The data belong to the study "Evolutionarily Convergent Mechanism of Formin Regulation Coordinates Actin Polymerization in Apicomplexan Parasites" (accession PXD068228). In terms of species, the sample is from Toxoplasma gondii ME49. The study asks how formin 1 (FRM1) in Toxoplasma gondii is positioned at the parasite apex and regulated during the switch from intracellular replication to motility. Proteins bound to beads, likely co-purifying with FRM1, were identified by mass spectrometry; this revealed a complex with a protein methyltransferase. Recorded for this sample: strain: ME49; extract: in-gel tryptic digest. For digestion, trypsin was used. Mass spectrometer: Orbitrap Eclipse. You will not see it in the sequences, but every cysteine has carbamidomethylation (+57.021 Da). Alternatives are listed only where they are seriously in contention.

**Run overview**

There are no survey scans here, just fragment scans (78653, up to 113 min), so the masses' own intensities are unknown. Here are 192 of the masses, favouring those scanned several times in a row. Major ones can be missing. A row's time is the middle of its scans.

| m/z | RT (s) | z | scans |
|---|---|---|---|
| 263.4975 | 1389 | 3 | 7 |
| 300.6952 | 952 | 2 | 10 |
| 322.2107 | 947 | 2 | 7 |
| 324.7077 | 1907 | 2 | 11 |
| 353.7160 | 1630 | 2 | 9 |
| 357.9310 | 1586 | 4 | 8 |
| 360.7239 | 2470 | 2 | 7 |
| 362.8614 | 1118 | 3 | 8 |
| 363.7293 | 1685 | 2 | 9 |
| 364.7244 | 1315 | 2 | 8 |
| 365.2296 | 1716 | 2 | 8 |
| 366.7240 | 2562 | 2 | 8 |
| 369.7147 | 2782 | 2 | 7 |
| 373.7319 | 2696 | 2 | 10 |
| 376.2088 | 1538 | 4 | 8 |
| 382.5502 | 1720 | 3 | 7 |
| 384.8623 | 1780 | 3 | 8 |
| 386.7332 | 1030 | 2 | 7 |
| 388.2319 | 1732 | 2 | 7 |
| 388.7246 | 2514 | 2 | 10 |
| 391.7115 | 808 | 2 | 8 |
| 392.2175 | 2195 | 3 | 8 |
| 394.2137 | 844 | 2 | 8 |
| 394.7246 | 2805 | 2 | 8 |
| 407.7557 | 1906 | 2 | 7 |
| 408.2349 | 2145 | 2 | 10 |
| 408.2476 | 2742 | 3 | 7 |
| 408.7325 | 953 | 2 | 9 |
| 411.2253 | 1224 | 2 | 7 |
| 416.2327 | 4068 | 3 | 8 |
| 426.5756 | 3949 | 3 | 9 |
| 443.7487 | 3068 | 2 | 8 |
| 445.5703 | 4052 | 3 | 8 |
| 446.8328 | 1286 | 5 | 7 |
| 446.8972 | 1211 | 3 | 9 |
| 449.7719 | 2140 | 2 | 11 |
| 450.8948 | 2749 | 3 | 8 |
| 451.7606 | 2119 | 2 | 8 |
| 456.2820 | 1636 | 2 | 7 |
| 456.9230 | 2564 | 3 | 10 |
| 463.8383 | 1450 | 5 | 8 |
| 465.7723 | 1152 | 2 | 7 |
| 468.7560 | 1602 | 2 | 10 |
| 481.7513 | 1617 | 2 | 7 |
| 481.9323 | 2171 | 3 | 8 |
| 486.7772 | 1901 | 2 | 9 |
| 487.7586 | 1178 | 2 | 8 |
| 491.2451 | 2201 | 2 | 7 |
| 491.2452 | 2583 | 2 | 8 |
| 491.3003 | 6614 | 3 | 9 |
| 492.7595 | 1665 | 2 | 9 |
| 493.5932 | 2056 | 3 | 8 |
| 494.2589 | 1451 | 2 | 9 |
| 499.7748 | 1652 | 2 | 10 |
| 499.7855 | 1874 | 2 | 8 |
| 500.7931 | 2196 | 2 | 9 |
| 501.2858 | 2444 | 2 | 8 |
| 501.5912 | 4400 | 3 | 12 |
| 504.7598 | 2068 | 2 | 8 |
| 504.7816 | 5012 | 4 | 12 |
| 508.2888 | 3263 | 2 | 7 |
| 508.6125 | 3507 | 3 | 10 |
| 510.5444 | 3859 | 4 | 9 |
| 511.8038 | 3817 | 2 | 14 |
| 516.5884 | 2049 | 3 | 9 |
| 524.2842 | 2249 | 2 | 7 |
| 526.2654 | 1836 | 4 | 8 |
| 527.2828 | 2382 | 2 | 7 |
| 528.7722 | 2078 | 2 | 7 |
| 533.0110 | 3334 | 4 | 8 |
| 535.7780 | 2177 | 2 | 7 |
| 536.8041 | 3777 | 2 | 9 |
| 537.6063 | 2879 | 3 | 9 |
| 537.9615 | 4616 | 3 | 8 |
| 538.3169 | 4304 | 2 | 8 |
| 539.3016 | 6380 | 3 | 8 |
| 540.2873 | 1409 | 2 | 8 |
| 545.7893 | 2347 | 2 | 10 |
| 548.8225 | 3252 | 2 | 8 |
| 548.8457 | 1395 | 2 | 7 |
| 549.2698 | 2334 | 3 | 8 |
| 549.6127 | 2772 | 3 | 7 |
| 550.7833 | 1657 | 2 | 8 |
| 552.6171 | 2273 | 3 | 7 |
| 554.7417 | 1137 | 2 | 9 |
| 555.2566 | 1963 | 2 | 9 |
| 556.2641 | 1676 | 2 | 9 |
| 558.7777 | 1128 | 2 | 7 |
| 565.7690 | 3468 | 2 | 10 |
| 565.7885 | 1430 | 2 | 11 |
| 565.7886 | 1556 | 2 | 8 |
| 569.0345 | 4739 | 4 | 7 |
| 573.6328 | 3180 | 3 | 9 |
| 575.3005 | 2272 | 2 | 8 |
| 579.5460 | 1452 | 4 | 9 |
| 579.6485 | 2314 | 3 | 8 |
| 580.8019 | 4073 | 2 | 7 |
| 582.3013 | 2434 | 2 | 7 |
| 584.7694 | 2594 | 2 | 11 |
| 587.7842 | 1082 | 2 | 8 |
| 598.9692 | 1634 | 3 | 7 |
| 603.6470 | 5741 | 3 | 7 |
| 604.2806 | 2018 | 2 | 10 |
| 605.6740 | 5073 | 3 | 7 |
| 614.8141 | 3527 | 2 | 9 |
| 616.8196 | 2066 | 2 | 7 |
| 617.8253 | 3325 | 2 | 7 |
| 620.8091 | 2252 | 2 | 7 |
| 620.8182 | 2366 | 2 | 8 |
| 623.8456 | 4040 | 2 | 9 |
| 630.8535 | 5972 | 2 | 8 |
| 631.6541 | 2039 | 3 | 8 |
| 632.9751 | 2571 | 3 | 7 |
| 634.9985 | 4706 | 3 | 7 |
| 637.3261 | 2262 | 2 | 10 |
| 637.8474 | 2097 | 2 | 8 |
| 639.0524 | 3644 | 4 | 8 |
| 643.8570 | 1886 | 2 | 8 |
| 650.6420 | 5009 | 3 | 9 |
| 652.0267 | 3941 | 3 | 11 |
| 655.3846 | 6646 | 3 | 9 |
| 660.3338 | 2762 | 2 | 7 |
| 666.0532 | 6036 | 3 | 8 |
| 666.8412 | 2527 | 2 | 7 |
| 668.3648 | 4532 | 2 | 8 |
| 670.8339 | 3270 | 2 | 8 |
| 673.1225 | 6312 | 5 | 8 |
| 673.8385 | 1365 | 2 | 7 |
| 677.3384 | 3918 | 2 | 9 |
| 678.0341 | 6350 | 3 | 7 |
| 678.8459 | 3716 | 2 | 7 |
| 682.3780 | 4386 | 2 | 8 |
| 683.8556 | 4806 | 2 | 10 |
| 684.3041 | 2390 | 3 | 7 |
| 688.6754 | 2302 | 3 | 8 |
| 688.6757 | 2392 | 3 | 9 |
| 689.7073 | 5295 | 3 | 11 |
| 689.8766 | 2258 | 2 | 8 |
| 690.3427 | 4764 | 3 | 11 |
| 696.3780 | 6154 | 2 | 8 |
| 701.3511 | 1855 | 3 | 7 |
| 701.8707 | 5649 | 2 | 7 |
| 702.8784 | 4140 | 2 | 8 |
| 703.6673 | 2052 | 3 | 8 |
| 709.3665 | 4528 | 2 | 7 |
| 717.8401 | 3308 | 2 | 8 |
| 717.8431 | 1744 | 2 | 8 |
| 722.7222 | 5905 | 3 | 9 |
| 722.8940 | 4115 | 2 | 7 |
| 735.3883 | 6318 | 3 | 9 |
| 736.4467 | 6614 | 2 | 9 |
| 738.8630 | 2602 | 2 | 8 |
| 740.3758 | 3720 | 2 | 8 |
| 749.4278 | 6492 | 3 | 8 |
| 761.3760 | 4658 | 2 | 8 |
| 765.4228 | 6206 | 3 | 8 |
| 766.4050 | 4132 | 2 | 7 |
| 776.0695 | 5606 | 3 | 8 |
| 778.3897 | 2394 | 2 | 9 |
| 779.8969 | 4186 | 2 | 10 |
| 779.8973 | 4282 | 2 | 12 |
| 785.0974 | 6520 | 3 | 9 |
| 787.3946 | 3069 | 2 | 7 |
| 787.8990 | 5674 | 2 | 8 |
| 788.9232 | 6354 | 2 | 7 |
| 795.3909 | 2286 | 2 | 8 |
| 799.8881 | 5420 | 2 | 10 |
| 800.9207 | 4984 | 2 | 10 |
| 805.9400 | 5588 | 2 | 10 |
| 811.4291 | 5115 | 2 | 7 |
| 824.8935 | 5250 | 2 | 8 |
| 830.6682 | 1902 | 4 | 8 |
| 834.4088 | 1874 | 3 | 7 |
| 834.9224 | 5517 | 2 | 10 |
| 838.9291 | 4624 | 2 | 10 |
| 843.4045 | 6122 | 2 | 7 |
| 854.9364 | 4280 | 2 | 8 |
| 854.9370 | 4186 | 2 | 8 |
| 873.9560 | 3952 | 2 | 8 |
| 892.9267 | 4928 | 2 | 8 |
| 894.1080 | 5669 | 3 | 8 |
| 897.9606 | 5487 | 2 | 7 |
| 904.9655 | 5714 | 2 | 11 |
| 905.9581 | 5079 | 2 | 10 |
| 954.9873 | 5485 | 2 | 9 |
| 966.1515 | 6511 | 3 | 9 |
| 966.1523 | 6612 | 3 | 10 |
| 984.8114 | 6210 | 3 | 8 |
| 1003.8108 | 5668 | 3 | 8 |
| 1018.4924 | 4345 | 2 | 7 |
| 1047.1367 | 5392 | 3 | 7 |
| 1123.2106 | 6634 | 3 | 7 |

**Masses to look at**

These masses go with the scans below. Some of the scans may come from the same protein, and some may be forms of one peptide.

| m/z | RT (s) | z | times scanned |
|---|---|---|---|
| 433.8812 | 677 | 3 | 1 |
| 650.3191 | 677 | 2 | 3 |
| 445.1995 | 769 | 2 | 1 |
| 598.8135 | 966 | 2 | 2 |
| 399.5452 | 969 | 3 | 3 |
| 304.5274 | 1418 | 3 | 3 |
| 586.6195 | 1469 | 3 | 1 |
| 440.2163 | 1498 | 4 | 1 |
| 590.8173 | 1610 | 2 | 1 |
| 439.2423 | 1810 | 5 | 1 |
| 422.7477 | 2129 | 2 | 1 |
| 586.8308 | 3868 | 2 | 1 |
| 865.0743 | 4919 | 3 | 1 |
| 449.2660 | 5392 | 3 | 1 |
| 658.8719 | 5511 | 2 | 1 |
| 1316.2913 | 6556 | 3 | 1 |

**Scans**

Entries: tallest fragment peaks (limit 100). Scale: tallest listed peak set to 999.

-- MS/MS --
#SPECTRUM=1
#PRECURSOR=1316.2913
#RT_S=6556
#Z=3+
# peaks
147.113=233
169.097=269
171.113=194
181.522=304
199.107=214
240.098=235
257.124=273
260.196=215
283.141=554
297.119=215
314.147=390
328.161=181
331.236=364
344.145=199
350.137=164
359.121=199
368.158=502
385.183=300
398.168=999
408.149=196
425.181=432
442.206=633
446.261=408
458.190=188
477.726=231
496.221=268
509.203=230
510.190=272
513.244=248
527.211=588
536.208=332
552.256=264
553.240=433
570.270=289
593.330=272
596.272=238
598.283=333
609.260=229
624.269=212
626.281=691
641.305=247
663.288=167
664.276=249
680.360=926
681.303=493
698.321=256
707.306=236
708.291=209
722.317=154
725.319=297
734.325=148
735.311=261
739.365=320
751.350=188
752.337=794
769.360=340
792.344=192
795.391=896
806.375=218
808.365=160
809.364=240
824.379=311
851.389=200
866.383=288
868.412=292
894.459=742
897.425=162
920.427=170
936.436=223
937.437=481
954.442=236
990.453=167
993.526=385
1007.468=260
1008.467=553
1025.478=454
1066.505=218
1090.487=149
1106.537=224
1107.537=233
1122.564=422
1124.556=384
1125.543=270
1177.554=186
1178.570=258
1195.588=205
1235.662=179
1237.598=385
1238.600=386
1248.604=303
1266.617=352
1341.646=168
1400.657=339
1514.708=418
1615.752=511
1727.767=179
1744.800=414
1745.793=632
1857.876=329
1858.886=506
Sequences that fit:
- QQQGQQAGGAAVAAPTPANDEVIETNYDEVVDSFDALK, probability 0.99
Protein: RNA helicase (TGME49_250770, A0A125YLG2)
Interpreted peaks:
internal PAND: 398.17
y6: 680.36
y7: 795.39
b7-17: 752.34
y8: 894.46
internal PANDEV: 626.28
b4: 442.21
y15 isotope: 1745.79
internal PANDE: 527.21
internal PAN: 283.14
y14: 1615.75
y16 isotope: 1858.89
b3-17: 368.16
b6-17: 681.30
b11: 1025.48
b5-17: 553.24
b4-17: 425.18
y10: 1122.56
y13: 1514.71
y15: 1744.80
y4: 446.26
internal QQG: 314.15
y11 isotope: 1238.60
y9: 993.53
y11: 1237.60
b12: 1124.56
y3: 331.24
b14: 1266.62
b7: 769.36
y12: 1400.66
y16: 1857.88
b14-18: 1248.60
b3: 385.18
b5: 570.27
b9-17: 866.38
b2: 257.12
y5: 593.33
internal AP: 169.10
b5-18: 552.26
b11-18: 1007.47
b13-17: 1178.57
b6: 698.32
b8-17: 809.36
internal PTPAND: 596.27
b10: 954.44
b2-17: 240.10
b12-18 isotope: 1107.54
y1: 147.11
b12-18: 1106.54
b10-18: 936.44
y2: 260.20
internal PT: 199.11
b13: 1195.59
internal DEV: 344.15
internal NDE: 359.12
internal AV: 171.11
internal NDEV: 458.19
b7-18: 751.35
internal QQA: 328.16
y15-17: 1727.77
y16-18(2+): 920.43
internal DSF: 350.14

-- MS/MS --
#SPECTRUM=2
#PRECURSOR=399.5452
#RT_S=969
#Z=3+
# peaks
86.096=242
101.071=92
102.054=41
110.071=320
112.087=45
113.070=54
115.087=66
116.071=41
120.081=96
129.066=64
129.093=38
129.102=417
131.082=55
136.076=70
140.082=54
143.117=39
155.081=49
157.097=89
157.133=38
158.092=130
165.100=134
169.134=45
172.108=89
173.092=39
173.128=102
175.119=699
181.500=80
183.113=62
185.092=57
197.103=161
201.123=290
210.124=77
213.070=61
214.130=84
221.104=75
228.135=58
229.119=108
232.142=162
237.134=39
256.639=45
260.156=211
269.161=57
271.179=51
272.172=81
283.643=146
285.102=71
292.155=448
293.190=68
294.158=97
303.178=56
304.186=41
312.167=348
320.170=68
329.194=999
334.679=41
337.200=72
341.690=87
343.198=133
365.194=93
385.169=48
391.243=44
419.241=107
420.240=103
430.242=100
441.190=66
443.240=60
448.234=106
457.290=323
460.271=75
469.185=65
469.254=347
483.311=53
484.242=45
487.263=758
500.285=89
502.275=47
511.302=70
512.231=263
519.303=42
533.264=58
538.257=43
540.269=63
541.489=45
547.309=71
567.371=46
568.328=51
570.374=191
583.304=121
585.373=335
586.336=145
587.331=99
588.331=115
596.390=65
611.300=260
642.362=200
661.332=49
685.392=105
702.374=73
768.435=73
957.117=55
Sequences that fit:
- AGVHM[Oxidation]VVGTPGR, probability 0.99
Protein: RNA helicase (TGME49_250770, A0A125YLG2)
Interpreted peaks:
y3: 329.19
y5: 487.26
y1: 175.12
internal GV-28: 129.10
y3-17: 312.17
y5-18: 469.25
Imm-H: 110.07
b5: 512.23
b6: 611.30
y2: 232.14
y6: 586.34
y3(2+): 165.10
y7(2+): 343.20
y1-17: 158.09
a6: 583.30
b5-64: 448.23
y7: 685.39
y4: 430.24
internal GVH: 294.16
b4: 365.19
a2: 101.07
internal GV: 157.10
y2-18: 214.13
b3-18: 210.12
y8-64: 768.44
a4: 337.20
internal HM[Oxidation]: 285.10
internal GVHM[Oxidation]: 441.19
b2: 129.07
b3: 228.14
y6-18: 568.33
internal PG: 155.08
Imm-R-17: 112.09
internal VH: 237.13

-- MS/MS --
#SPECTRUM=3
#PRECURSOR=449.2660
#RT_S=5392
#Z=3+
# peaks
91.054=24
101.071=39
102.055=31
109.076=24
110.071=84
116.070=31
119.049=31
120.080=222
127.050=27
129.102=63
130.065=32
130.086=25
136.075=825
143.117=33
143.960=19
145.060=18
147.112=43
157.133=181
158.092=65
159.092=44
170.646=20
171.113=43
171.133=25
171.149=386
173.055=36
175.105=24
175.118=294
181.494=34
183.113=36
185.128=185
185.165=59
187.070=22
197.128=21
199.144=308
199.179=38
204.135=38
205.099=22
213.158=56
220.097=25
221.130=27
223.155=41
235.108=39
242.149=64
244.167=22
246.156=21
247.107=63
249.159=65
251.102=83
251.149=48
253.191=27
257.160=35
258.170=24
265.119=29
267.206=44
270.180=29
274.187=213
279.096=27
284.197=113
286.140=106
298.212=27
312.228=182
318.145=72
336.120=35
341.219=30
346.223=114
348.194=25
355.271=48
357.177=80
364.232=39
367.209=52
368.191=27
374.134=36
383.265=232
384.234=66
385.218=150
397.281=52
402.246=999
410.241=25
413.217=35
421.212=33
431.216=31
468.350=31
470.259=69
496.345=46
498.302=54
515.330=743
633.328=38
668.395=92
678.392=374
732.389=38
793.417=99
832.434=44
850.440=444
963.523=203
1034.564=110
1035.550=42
Sequences that fit:
- VVLALGDYLQVR, probability 0.99
Protein: RNA helicase (TGME49_250770, A0A125YLG2)
Interpreted peaks:
y3: 402.25
Imm-Y: 136.08
y4: 515.33
y7: 850.44
a2: 171.15
y5: 678.39
b2: 199.14
y1: 175.12
b4: 383.27
y2: 274.19
y8: 963.52
internal LA: 185.13
b3: 312.23
internal LA-28: 157.13
y3-17: 385.22
internal VLA: 284.20
y9: 1034.56
internal LGD: 286.14
y6: 793.42
b7: 668.40
internal DY-28: 251.10
internal ALGD: 357.18
y3-18: 384.23
y1-17: 158.09
internal LQ: 242.15
internal VL-28: 185.17
internal VL: 213.16
y4-17: 498.30
internal VLAL: 397.28
a4: 355.27
b5: 496.35
y7-18: 832.43
internal LG: 171.11
Imm-Q: 101.07
internal GD: 173.06
internal GDY: 336.12
y2-17: 257.16
internal LG-28: 143.12
a5: 468.35
internal LQV: 341.22
internal DY: 279.10
internal LAL: 298.21
y4(2+): 258.17
internal GD-28: 145.06

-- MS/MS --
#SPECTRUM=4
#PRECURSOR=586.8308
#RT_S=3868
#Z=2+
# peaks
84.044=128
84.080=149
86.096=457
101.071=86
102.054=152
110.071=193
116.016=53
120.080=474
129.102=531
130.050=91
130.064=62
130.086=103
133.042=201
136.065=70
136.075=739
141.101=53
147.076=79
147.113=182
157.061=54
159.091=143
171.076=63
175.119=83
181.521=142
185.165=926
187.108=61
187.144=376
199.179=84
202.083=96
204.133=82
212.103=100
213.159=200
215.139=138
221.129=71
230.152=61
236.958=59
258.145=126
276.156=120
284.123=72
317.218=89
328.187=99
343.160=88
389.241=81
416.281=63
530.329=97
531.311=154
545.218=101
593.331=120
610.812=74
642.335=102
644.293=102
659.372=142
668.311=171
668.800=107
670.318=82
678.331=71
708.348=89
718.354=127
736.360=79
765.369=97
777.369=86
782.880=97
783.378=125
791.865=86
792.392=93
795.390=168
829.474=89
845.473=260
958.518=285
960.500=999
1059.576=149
Sequences that fit:
- LVDSVQDVLGK, probability 0.99
Protein: Cap-specific mRNA (nucleoside-2'-O-)-methyltransferase 2 (TGME49_278500, S8GAI8)
Interpreted peaks:
y9: 960.50
a2: 185.17
y1-18: 129.10
Imm-L/I: 86.10
y8: 845.47
b2: 213.16
y1: 147.11
y5: 531.31
y10: 1059.58
Imm-K-17: 84.08
y6: 659.37
Imm-Q-17: 84.04
y1-17: 130.09
b6: 642.34
b3: 328.19
y3: 317.22
internal VQD: 343.16
Imm-Q: 101.07
y2: 204.13
y4: 416.28
y2-17: 187.11

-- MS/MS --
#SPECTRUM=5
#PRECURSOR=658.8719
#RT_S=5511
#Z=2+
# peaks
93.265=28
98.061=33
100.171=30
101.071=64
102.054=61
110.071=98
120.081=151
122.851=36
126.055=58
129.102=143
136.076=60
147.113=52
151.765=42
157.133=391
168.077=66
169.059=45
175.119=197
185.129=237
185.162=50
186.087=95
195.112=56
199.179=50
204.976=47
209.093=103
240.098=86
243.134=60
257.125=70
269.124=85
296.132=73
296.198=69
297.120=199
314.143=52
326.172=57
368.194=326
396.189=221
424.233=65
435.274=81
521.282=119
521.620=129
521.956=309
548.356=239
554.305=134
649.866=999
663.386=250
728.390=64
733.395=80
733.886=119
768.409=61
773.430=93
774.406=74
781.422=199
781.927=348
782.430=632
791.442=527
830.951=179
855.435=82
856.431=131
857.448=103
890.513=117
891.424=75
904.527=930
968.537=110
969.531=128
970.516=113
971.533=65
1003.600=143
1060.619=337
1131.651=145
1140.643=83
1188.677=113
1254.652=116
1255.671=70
Sequences that fit:
- QGAGVLQDLFLR, probability 0.99
Protein: Cap-specific mRNA (nucleoside-2'-O-)-methyltransferase 2 (TGME49_278500, S8GAI8)
Interpreted peaks:
precursor-18(2+): 649.87
y7: 904.53
y6: 791.44
y9: 1060.62
y5: 663.39
y4: 548.36
b5-17: 396.19
b4-17: 297.12
y1: 175.12
Imm-F: 120.08
y10: 1131.65
y8: 1003.60
y11: 1188.68
b2: 186.09
y6-18: 773.43
b3-17: 240.10
y3: 435.27
y6-17: 774.41
b4-18: 296.13
b3: 257.13
b2-18: 168.08
a1: 101.07
b4: 314.14
b2-17: 169.06

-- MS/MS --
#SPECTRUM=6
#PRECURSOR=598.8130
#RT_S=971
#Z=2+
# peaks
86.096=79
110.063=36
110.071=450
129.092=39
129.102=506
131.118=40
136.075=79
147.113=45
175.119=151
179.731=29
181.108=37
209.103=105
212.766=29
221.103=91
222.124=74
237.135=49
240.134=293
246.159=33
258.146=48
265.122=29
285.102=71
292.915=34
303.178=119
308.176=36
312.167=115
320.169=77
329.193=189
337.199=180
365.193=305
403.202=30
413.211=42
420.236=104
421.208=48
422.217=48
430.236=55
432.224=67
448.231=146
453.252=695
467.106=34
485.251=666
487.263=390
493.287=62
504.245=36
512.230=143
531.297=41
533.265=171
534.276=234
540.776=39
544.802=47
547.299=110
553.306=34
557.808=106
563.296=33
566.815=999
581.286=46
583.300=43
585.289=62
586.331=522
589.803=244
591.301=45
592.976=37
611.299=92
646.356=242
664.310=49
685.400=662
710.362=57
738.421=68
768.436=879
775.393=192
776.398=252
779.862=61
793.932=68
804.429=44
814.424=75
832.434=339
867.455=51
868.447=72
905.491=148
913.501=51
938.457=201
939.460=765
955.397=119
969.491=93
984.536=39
The same neutral mass as scan 2, at another charge and at about the same time. The peaks in common include that scan's b5, b6, y1, y3, y4, y5, y6 and y7.
Sequences that fit:
- AGVHM[Oxidation]VVGTPGR, probability 0.99
Protein: RNA helicase (TGME49_250770, A0A125YLG2)
Interpreted peaks:
precursor-64(2+): 566.82
y8-64: 768.44
y9-64(2+): 453.25
y9(2+): 485.25
y7: 685.40
y6: 586.33
Imm-H: 110.07
y5: 487.26
y8: 832.43
b4: 365.19
internal VGT-18: 240.13
precursor-18(2+): 589.80
y3: 329.19
a4: 337.20
y1: 175.12
y9-64: 905.49
b5-64: 448.23
b5: 512.23
y3-17: 312.17
b6-64: 547.30
y9: 969.49
b6: 611.30
y8-18: 814.42
b7: 710.36
y4: 430.24
internal VGT: 258.15
a6: 583.30
y4-17: 413.21
y11-64(2+): 531.30
y11(2+): 563.30
internal M[Oxidation]VVG: 403.20

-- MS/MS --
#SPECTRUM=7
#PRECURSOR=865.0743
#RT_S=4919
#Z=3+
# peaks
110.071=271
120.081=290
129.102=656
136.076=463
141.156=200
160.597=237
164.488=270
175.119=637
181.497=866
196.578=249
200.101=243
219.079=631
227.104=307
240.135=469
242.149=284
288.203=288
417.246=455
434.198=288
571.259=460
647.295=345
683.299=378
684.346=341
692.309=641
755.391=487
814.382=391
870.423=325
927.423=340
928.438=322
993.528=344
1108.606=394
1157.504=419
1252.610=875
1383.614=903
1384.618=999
Sequences that fit:
- YPSGYLELSSLPETEGDALHSGDR, probability 0.90
Protein: Cap-specific mRNA (nucleoside-2'-O-)-methyltransferase 2 (TGME49_278500, S8GAI8)
Interpreted peaks:
y13 isotope: 1384.62
y13: 1383.61
y13(2+): 692.31
y1: 175.12
y7: 755.39
Imm-Y: 136.08
y5: 571.26
y11: 1157.50
y13-18(2+): 683.30
y6: 684.35
y9: 927.42
y8: 870.42
y4: 434.20
Imm-H: 110.07

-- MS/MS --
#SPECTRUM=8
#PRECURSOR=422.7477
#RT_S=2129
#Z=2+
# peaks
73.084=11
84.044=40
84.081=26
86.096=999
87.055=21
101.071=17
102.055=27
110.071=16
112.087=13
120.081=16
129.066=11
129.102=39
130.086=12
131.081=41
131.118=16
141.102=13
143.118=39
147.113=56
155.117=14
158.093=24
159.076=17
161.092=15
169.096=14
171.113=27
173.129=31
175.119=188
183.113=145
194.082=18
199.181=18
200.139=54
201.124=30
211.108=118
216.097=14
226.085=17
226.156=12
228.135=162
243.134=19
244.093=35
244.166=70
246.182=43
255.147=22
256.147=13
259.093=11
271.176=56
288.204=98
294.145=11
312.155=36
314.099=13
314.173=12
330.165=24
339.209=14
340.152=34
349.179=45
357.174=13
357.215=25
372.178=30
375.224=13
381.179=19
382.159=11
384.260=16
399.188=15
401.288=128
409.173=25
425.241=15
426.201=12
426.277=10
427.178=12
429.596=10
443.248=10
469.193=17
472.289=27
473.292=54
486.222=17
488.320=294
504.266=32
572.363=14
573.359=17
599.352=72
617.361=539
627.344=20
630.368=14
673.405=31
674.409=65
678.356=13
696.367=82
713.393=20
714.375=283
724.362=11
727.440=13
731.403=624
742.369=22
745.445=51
Sequences that fit:
- LNESLLR, probability 0.99
Protein: RNA helicase (TGME49_250770, A0A125YLG2)
Interpreted peaks:
Imm-L/I: 86.10
y6: 731.40
y5: 617.36
y4: 488.32
y6-17: 714.38
y1: 175.12
b2: 228.14
internal SL-18: 183.11
y3: 401.29
b2-17: 211.11
y2: 288.20
y5-18: 599.35
y2-17: 271.18
a2: 200.14
Imm-E-18: 84.04
internal ESL-18: 312.16
internal NE: 244.09
b3-17: 340.15
internal SL-28: 173.13
internal SL: 201.12
Imm-E: 102.06
internal ESL: 330.17
y1-17: 158.09
Imm-N: 87.06
y6-18: 713.39
y3-17: 384.26
internal NE-28: 216.10
Imm-R-17: 112.09
b3: 357.17
b4-18: 426.20
b4-17: 427.18
internal ESLL: 443.25

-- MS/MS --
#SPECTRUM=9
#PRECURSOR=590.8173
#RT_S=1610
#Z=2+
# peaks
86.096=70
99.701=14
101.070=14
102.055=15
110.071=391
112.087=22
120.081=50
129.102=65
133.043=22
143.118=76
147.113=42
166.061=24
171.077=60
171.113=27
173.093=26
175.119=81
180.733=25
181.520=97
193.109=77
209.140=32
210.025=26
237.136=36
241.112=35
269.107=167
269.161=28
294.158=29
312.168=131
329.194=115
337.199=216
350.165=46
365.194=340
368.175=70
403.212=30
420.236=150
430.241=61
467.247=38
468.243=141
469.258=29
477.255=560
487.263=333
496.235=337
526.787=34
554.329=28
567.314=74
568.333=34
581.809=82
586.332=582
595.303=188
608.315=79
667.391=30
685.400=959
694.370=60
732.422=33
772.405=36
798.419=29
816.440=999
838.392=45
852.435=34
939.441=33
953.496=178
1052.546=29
Compared with scan 6, this peptide measures about 15.99 Da lighter. Shared peaks include that scan's b4, y1, y3, y4, y5, y6 and y7. Shifted by that mass: scan 6's b5 to 496.24, b6 to 595.30, b7 to 694.37, y8 to 816.44, y9 to 953.50.
Sequences that fit:
- AGVHMVVGTPGR, probability 0.99
Protein: RNA helicase (TGME49_250770, A0A125YLG2)
Interpreted peaks:
y8: 816.44
y7: 685.40
y6: 586.33
y9(2+): 477.26
Imm-H: 110.07
b4: 365.19
b5: 496.24
y5: 487.26
a4: 337.20
b6: 595.30
y9: 953.50
internal HM: 269.11
y9-18(2+): 468.24
y3-17: 312.17
y3: 329.19
precursor-18(2+): 581.81
y1: 175.12
internal VHM: 368.18
y4: 430.24
b7: 694.37
internal VHMV: 467.25
internal VH: 237.14
internal HM-28: 241.11
y10(2+): 526.79
b9: 852.44
internal VH-28: 209.14
y7-18: 667.39
internal GVH: 294.16
Imm-R-17: 112.09
a2: 101.07

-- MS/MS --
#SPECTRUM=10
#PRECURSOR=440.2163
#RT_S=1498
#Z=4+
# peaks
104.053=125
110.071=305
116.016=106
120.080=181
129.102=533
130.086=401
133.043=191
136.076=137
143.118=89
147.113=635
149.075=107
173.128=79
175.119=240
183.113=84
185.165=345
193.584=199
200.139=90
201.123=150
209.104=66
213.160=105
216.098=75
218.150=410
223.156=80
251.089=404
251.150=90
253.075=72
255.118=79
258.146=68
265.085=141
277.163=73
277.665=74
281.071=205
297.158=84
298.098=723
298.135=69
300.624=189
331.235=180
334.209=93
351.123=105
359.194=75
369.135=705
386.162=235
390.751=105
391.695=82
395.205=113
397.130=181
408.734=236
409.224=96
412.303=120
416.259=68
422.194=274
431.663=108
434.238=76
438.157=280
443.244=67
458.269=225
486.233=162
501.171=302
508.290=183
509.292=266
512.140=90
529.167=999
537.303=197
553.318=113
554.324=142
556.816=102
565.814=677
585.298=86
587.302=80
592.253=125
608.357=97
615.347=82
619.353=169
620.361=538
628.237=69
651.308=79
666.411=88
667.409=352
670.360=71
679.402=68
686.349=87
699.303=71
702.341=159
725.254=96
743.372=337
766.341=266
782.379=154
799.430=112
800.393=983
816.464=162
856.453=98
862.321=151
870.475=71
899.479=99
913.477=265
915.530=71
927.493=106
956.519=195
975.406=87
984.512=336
Sequences that fit:
- CHACVGGTVVRDDIAK, probability 0.99
Protein: RNA helicase (TGME49_250770, A0A125YLG2)
Interpreted peaks:
b4: 529.17
b2: 298.10
b3: 369.14
y11(2+): 565.81
y1: 147.11
y1-18: 129.10
y2: 218.15
y1-17: 130.09
Imm-H: 110.07
a4: 501.17
y7(2+): 408.73
y8(2+): 458.27
y10(2+): 537.30
a1: 133.04
y3: 331.24
y7: 816.46
internal VRDD: 486.23
y2-17: 201.12
b4(2+): 265.09
y7-17: 799.43
b3-18: 351.12
y2-18: 200.14
y12(2+): 615.35
internal GGT: 216.10
y8: 915.53
b5: 628.24
internal GTV: 258.15

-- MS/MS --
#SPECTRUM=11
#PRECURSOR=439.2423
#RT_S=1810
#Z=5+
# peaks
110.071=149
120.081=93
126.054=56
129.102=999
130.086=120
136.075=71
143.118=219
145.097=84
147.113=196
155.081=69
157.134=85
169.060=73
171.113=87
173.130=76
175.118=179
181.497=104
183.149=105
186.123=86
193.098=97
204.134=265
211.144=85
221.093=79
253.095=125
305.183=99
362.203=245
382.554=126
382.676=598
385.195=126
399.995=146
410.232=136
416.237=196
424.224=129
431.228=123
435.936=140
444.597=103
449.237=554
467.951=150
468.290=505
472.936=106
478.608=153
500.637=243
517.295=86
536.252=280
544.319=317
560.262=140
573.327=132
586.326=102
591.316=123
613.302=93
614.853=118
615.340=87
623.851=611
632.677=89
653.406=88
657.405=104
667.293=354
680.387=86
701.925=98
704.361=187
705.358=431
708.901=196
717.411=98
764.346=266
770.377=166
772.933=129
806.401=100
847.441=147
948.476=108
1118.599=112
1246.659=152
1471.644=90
Sequences that fit:
- GIKPILDRHDTIGQAQSGTGK, probability 0.99
Protein: RNA helicase (TGME49_250770, A0A125YLG2)
Interpreted peaks:
y1-18: 129.10
b11(2+): 623.85
y5: 449.24
y2: 204.13
y4: 362.20
a2: 143.12
y1: 147.11
b11(3+): 416.24
b13(2+): 708.90
Imm-H: 110.07
y6-17: 560.26
b10(2+): 573.33
b14(2+): 772.93
b10(3+): 382.55
y5-18: 431.23
y1-17: 130.09
b11-18(2+): 614.85
b13(3+): 472.94
y3: 305.18
b2: 171.11
b11-17(2+): 615.34
y2-18: 186.12
b12(2+): 680.39

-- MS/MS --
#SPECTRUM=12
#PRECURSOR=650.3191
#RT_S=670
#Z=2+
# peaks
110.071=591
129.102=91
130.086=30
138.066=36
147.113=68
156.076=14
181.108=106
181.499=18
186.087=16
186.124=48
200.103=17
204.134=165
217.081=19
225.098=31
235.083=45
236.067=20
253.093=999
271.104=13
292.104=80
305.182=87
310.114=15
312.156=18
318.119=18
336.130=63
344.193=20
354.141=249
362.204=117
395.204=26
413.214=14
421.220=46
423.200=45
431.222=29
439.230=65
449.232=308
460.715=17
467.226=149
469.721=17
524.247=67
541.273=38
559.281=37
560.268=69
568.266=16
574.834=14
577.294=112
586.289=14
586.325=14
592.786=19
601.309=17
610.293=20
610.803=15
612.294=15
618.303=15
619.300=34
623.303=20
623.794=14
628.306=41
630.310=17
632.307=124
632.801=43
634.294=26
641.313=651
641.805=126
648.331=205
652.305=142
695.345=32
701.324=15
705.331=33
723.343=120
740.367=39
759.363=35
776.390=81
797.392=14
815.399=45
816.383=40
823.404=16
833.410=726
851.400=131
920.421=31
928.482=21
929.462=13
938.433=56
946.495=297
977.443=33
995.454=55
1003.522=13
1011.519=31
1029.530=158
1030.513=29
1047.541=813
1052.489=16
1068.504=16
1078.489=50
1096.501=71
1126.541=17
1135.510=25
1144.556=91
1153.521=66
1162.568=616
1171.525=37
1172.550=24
Against scan 11, this peptide measures about 892.55 Da lighter. Shared peaks include scan 11's y1, y2, y3, y4 and y5.
Sequences that fit:
- HDTIGQAQSGTGK, probability 0.99
Protein: RNA helicase (TGME49_250770, A0A125YLG2)
Interpreted peaks:
b2: 253.09
y11: 1047.54
y9: 833.41
precursor-18(2+): 641.31
y12: 1162.57
Imm-H: 110.07
y5: 449.23
y10: 946.50
b3: 354.14
y7: 648.33
y2: 204.13
y11-18: 1029.53
b4: 467.23
b6: 652.31
b8: 851.40
precursor-17(2+): 641.81
b7: 723.34
y4: 362.20
y6: 577.29
y12-18: 1144.56
y1-18: 129.10
y3: 305.18
y8: 776.39
b11: 1096.50
y6-17: 560.27
y1: 147.11
b5: 524.25
b12: 1153.52
a4: 439.23
b3-18: 336.13
b9: 938.43
b10: 995.45
b11-18: 1078.49
y2-18: 186.12
y9-18: 815.40
b2-18: 235.08
y9-17: 816.38
y6-18: 559.28
y8-17: 759.36
b10-18: 977.44
b7-18: 705.33
a7: 695.35
b9-18: 920.42
a2: 225.10
y1-17: 130.09
y5-18: 431.22
y11-17: 1030.51
b6-18: 634.29
b12-18: 1135.51
y10-18: 928.48
y4-18: 344.19
internal DT: 217.08
b9(2+): 469.72
b9-18(2+): 460.72
internal QA: 200.10
b12-18(2+): 568.27
a11: 1068.50
a8: 823.40
internal GQ: 186.09
y10-17: 929.46

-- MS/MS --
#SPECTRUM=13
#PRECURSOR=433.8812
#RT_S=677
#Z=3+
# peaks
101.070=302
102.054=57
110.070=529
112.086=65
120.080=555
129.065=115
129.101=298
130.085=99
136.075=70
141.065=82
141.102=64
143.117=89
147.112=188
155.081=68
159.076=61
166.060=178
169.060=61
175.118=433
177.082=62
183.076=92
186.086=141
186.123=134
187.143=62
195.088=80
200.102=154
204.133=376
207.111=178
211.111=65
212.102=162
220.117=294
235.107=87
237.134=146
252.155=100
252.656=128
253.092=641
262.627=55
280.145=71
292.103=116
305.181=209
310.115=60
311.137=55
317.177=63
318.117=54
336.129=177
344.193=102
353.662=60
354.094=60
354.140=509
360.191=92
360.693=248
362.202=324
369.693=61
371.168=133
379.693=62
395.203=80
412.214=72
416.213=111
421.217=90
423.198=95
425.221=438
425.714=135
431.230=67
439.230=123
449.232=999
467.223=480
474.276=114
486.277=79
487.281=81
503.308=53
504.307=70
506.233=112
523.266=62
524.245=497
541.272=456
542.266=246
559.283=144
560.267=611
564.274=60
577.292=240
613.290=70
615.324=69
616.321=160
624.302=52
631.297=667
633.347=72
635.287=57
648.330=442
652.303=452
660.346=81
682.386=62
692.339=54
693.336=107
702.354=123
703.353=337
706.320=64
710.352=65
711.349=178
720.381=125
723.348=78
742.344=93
The same neutral mass as scan 12, in a different charge state and at about the same time. The peaks in common include scan 12's b6, y1, y2, y3, y4, y5, y6 and y7.
Sequences that fit:
- HDTIGQAQSGTGK, probability 0.99
Protein: RNA helicase (TGME49_250770, A0A125YLG2)
Interpreted peaks:
y5: 449.23
y7-17: 631.30
b2: 253.09
y6-17: 560.27
Imm-H: 110.07
b3: 354.14
b5: 524.25
b4: 467.22
b6: 652.30
y7: 648.33
y2: 204.13
y4: 362.20
Imm-Q: 101.07
y1-18: 129.10
y6: 577.29
y3: 305.18
y1: 147.11
b3-18: 336.13
internal QA: 200.10
y6-18: 559.28
internal GQ: 186.09
y2-18: 186.12
a4: 439.23
b5-18: 506.23
y4-18: 344.19
y1-17: 130.09
internal GT-18: 141.07
y6-18(2+): 280.15
y8-18(2+): 379.69
internal GT: 159.08
b7-17(2+): 353.66
b5(2+): 262.63

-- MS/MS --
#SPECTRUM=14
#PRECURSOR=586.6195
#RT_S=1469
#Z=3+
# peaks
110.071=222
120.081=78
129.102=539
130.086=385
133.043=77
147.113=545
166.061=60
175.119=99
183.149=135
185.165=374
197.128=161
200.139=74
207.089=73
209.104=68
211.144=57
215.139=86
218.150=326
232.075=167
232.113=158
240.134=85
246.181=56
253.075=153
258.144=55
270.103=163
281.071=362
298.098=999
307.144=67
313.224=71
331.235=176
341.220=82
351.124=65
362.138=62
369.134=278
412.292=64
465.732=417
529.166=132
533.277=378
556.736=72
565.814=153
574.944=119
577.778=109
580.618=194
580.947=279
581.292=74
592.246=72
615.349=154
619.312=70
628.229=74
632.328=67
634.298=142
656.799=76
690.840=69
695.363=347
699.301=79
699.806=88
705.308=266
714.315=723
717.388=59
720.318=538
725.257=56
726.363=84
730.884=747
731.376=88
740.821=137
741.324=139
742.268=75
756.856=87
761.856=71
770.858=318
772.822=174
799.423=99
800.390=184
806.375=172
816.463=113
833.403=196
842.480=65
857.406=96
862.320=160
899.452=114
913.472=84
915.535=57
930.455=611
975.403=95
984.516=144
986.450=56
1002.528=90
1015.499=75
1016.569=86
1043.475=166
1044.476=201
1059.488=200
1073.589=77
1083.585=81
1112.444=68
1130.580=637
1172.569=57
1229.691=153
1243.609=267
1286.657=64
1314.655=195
Same neutral mass as scan 10, at another charge and at about the same time. The peaks in common include that scan's b5, y1, y2, y3, y7, y8, y11(2+) and y12(2+).
Sequences that fit:
- CHACVGGTVVRDDIAK, probability 0.99
Protein: RNA helicase (TGME49_250770, A0A125YLG2)
Interpreted peaks:
b2: 298.10
y14(2+): 730.88
b13(2+): 714.32
y1: 147.11
y1-18: 129.10
y1-17: 130.09
y15(3+): 533.28
y13(2+): 695.36
y2: 218.15
b14(2+): 770.86
precursor-17(3+): 580.95
b3: 369.13
b13-18(2+): 705.31
Imm-H: 110.07
precursor-18(3+): 580.62
y3: 331.24
b15(2+): 806.38
internal AC: 232.08
a2: 270.10
y12(2+): 615.35
y12: 1229.69
y11(2+): 565.81
b4: 529.17
y7: 816.46
y15(2+): 799.42
y9: 1016.57
internal GTV-18: 240.13
a1: 133.04
y10: 1073.59
b12(2+): 656.80
b7: 742.27
y2-18: 200.14
b5: 628.23
b14-18(2+): 761.86
y3-18: 313.22
internal HA: 209.10
b3-18: 351.12
y6: 717.39
y8: 915.54
internal GTV: 258.14

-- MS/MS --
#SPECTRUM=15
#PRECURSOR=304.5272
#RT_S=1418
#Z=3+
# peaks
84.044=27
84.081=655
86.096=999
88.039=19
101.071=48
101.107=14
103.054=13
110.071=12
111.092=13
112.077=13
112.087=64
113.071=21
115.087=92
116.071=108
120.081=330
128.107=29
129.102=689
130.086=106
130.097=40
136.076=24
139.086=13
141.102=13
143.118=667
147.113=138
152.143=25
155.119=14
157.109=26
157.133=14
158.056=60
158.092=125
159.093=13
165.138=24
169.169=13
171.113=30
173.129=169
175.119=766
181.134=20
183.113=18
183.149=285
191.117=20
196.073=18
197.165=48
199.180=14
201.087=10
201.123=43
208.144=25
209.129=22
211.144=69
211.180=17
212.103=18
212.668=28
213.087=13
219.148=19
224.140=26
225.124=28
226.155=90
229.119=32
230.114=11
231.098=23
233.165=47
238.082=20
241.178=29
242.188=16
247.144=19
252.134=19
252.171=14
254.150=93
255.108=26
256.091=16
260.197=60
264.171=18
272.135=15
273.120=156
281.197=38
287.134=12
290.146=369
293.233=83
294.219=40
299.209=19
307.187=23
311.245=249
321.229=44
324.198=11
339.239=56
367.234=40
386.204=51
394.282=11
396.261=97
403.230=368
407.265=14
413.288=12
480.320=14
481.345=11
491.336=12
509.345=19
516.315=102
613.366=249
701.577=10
Sequences that fit:
- GIKPILDR, probability 0.99
Protein: RNA helicase (TGME49_250770, A0A125YLG2)
Interpreted peaks:
Imm-L/I: 86.10
y1: 175.12
a2: 143.12
Imm-K-17: 84.08
y2: 290.15
y3: 403.23
internal PI-28: 183.15
y5: 613.37
y2-17: 273.12
y1-17: 158.09
y4: 516.32
b4: 396.26
internal KP: 226.16
internal PI: 211.14
Imm-R-17: 112.09
internal IKP: 339.24
y3-17: 386.20
internal LD-28: 201.12
b3-18: 281.20
internal LD: 229.12
b2: 171.11
y1-18: 157.11
y5(2+): 307.19
Imm-D: 88.04
b3: 299.21
b5: 509.35
internal IK: 242.19
y2-18: 272.14
Imm-K: 101.11
b3-18(2+): 141.10
b5-18: 491.34

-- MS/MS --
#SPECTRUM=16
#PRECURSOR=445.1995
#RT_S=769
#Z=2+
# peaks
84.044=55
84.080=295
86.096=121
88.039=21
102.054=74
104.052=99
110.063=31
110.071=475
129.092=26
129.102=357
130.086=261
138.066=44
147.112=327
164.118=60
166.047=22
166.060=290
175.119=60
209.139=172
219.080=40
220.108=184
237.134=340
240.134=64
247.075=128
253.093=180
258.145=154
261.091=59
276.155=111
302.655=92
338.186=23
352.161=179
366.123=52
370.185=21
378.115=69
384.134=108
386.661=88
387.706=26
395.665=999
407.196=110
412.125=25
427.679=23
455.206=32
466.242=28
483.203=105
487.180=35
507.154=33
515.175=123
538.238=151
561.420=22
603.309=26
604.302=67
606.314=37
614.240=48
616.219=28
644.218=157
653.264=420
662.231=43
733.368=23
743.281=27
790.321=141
Sequences that fit:
- VHDMMEK, probability 0.99
Protein: RNA helicase (TGME49_250770, A0A125YLG2)
Interpreted peaks:
y6(2+): 395.67
Imm-H: 110.07
y5: 653.26
y1-18: 129.10
b2: 237.13
y1: 147.11
Imm-K-17: 84.08
y1-17: 130.09
internal HD: 253.09
b3: 352.16
a2: 209.14
y2-18: 258.15
y4: 538.24
y6: 790.32
internal DM: 247.08
internal HDMM: 515.18
y2: 276.16
y3: 407.20
internal HDM: 384.13
b4: 483.20
Imm-M: 104.05
y6-18(2+): 386.66
Imm-E: 102.05
internal DMM: 378.12
internal ME: 261.09
Imm-E-18: 84.04
b5: 614.24
internal DM-28: 219.08
internal DMME: 507.15
a4: 455.21
b6: 743.28
Imm-D: 88.04

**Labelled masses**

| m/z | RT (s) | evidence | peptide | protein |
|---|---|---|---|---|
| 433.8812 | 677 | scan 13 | HDTIGQAQSGTGK | RNA helicase (A0A125YLG2) |
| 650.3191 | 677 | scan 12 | HDTIGQAQSGTGK | RNA helicase (A0A125YLG2) |
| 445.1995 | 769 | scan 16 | VHDMMEK | RNA helicase (A0A125YLG2) |
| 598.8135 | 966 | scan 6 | AGVHM[Oxidation]VVGTPGR | RNA helicase (A0A125YLG2) |
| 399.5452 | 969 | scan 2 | AGVHM[Oxidation]VVGTPGR | RNA helicase (A0A125YLG2) |
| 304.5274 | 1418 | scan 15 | GIKPILDR | RNA helicase (A0A125YLG2) |
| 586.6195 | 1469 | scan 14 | CHACVGGTVVRDDIAK | RNA helicase (A0A125YLG2) |
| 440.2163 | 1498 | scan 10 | CHACVGGTVVRDDIAK | RNA helicase (A0A125YLG2) |
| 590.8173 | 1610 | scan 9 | AGVHMVVGTPGR | RNA helicase (A0A125YLG2) |
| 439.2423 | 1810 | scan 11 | GIKPILDRHDTIGQAQSGTGK | RNA helicase (A0A125YLG2) |
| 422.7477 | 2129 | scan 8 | LNESLLR | RNA helicase (A0A125YLG2) |
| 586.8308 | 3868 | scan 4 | LVDSVQDVLGK | Cap-specific mRNA (nucleoside-2'-O-)-methyltransferase 2 (S8GAI8) |
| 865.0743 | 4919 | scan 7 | YPSGYLELSSLPETEGDALHSGDR | Cap-specific mRNA (nucleoside-2'-O-)-methyltransferase 2 (S8GAI8) |
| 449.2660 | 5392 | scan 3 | VVLALGDYLQVR | RNA helicase (A0A125YLG2) |
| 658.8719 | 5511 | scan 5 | QGAGVLQDLFLR | Cap-specific mRNA (nucleoside-2'-O-)-methyltransferase 2 (S8GAI8) |
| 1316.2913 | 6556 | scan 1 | QQQGQQAGGAAVAAPTPANDEVIETNYDEVVDSFDALK | RNA helicase (A0A125YLG2) |

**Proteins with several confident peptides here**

- Scans 1, 2, 3, 6, 8, 9, 10, 11, 12, 13, 14, 15 and 16: 9 peptides of RNA helicase (TGME49_250770, A0A125YLG2). These scans cover residues 8-52, 69-89, 126-153 and 156-174 of its 412 residues.
- Scans 4, 5 and 7: 3 peptides of Cap-specific mRNA (nucleoside-2'-O-)-methyltransferase 2 (TGME49_278500, S8GAI8). These scans cover residues 395-405, 855-878 and 884-895 of its 1422 residues.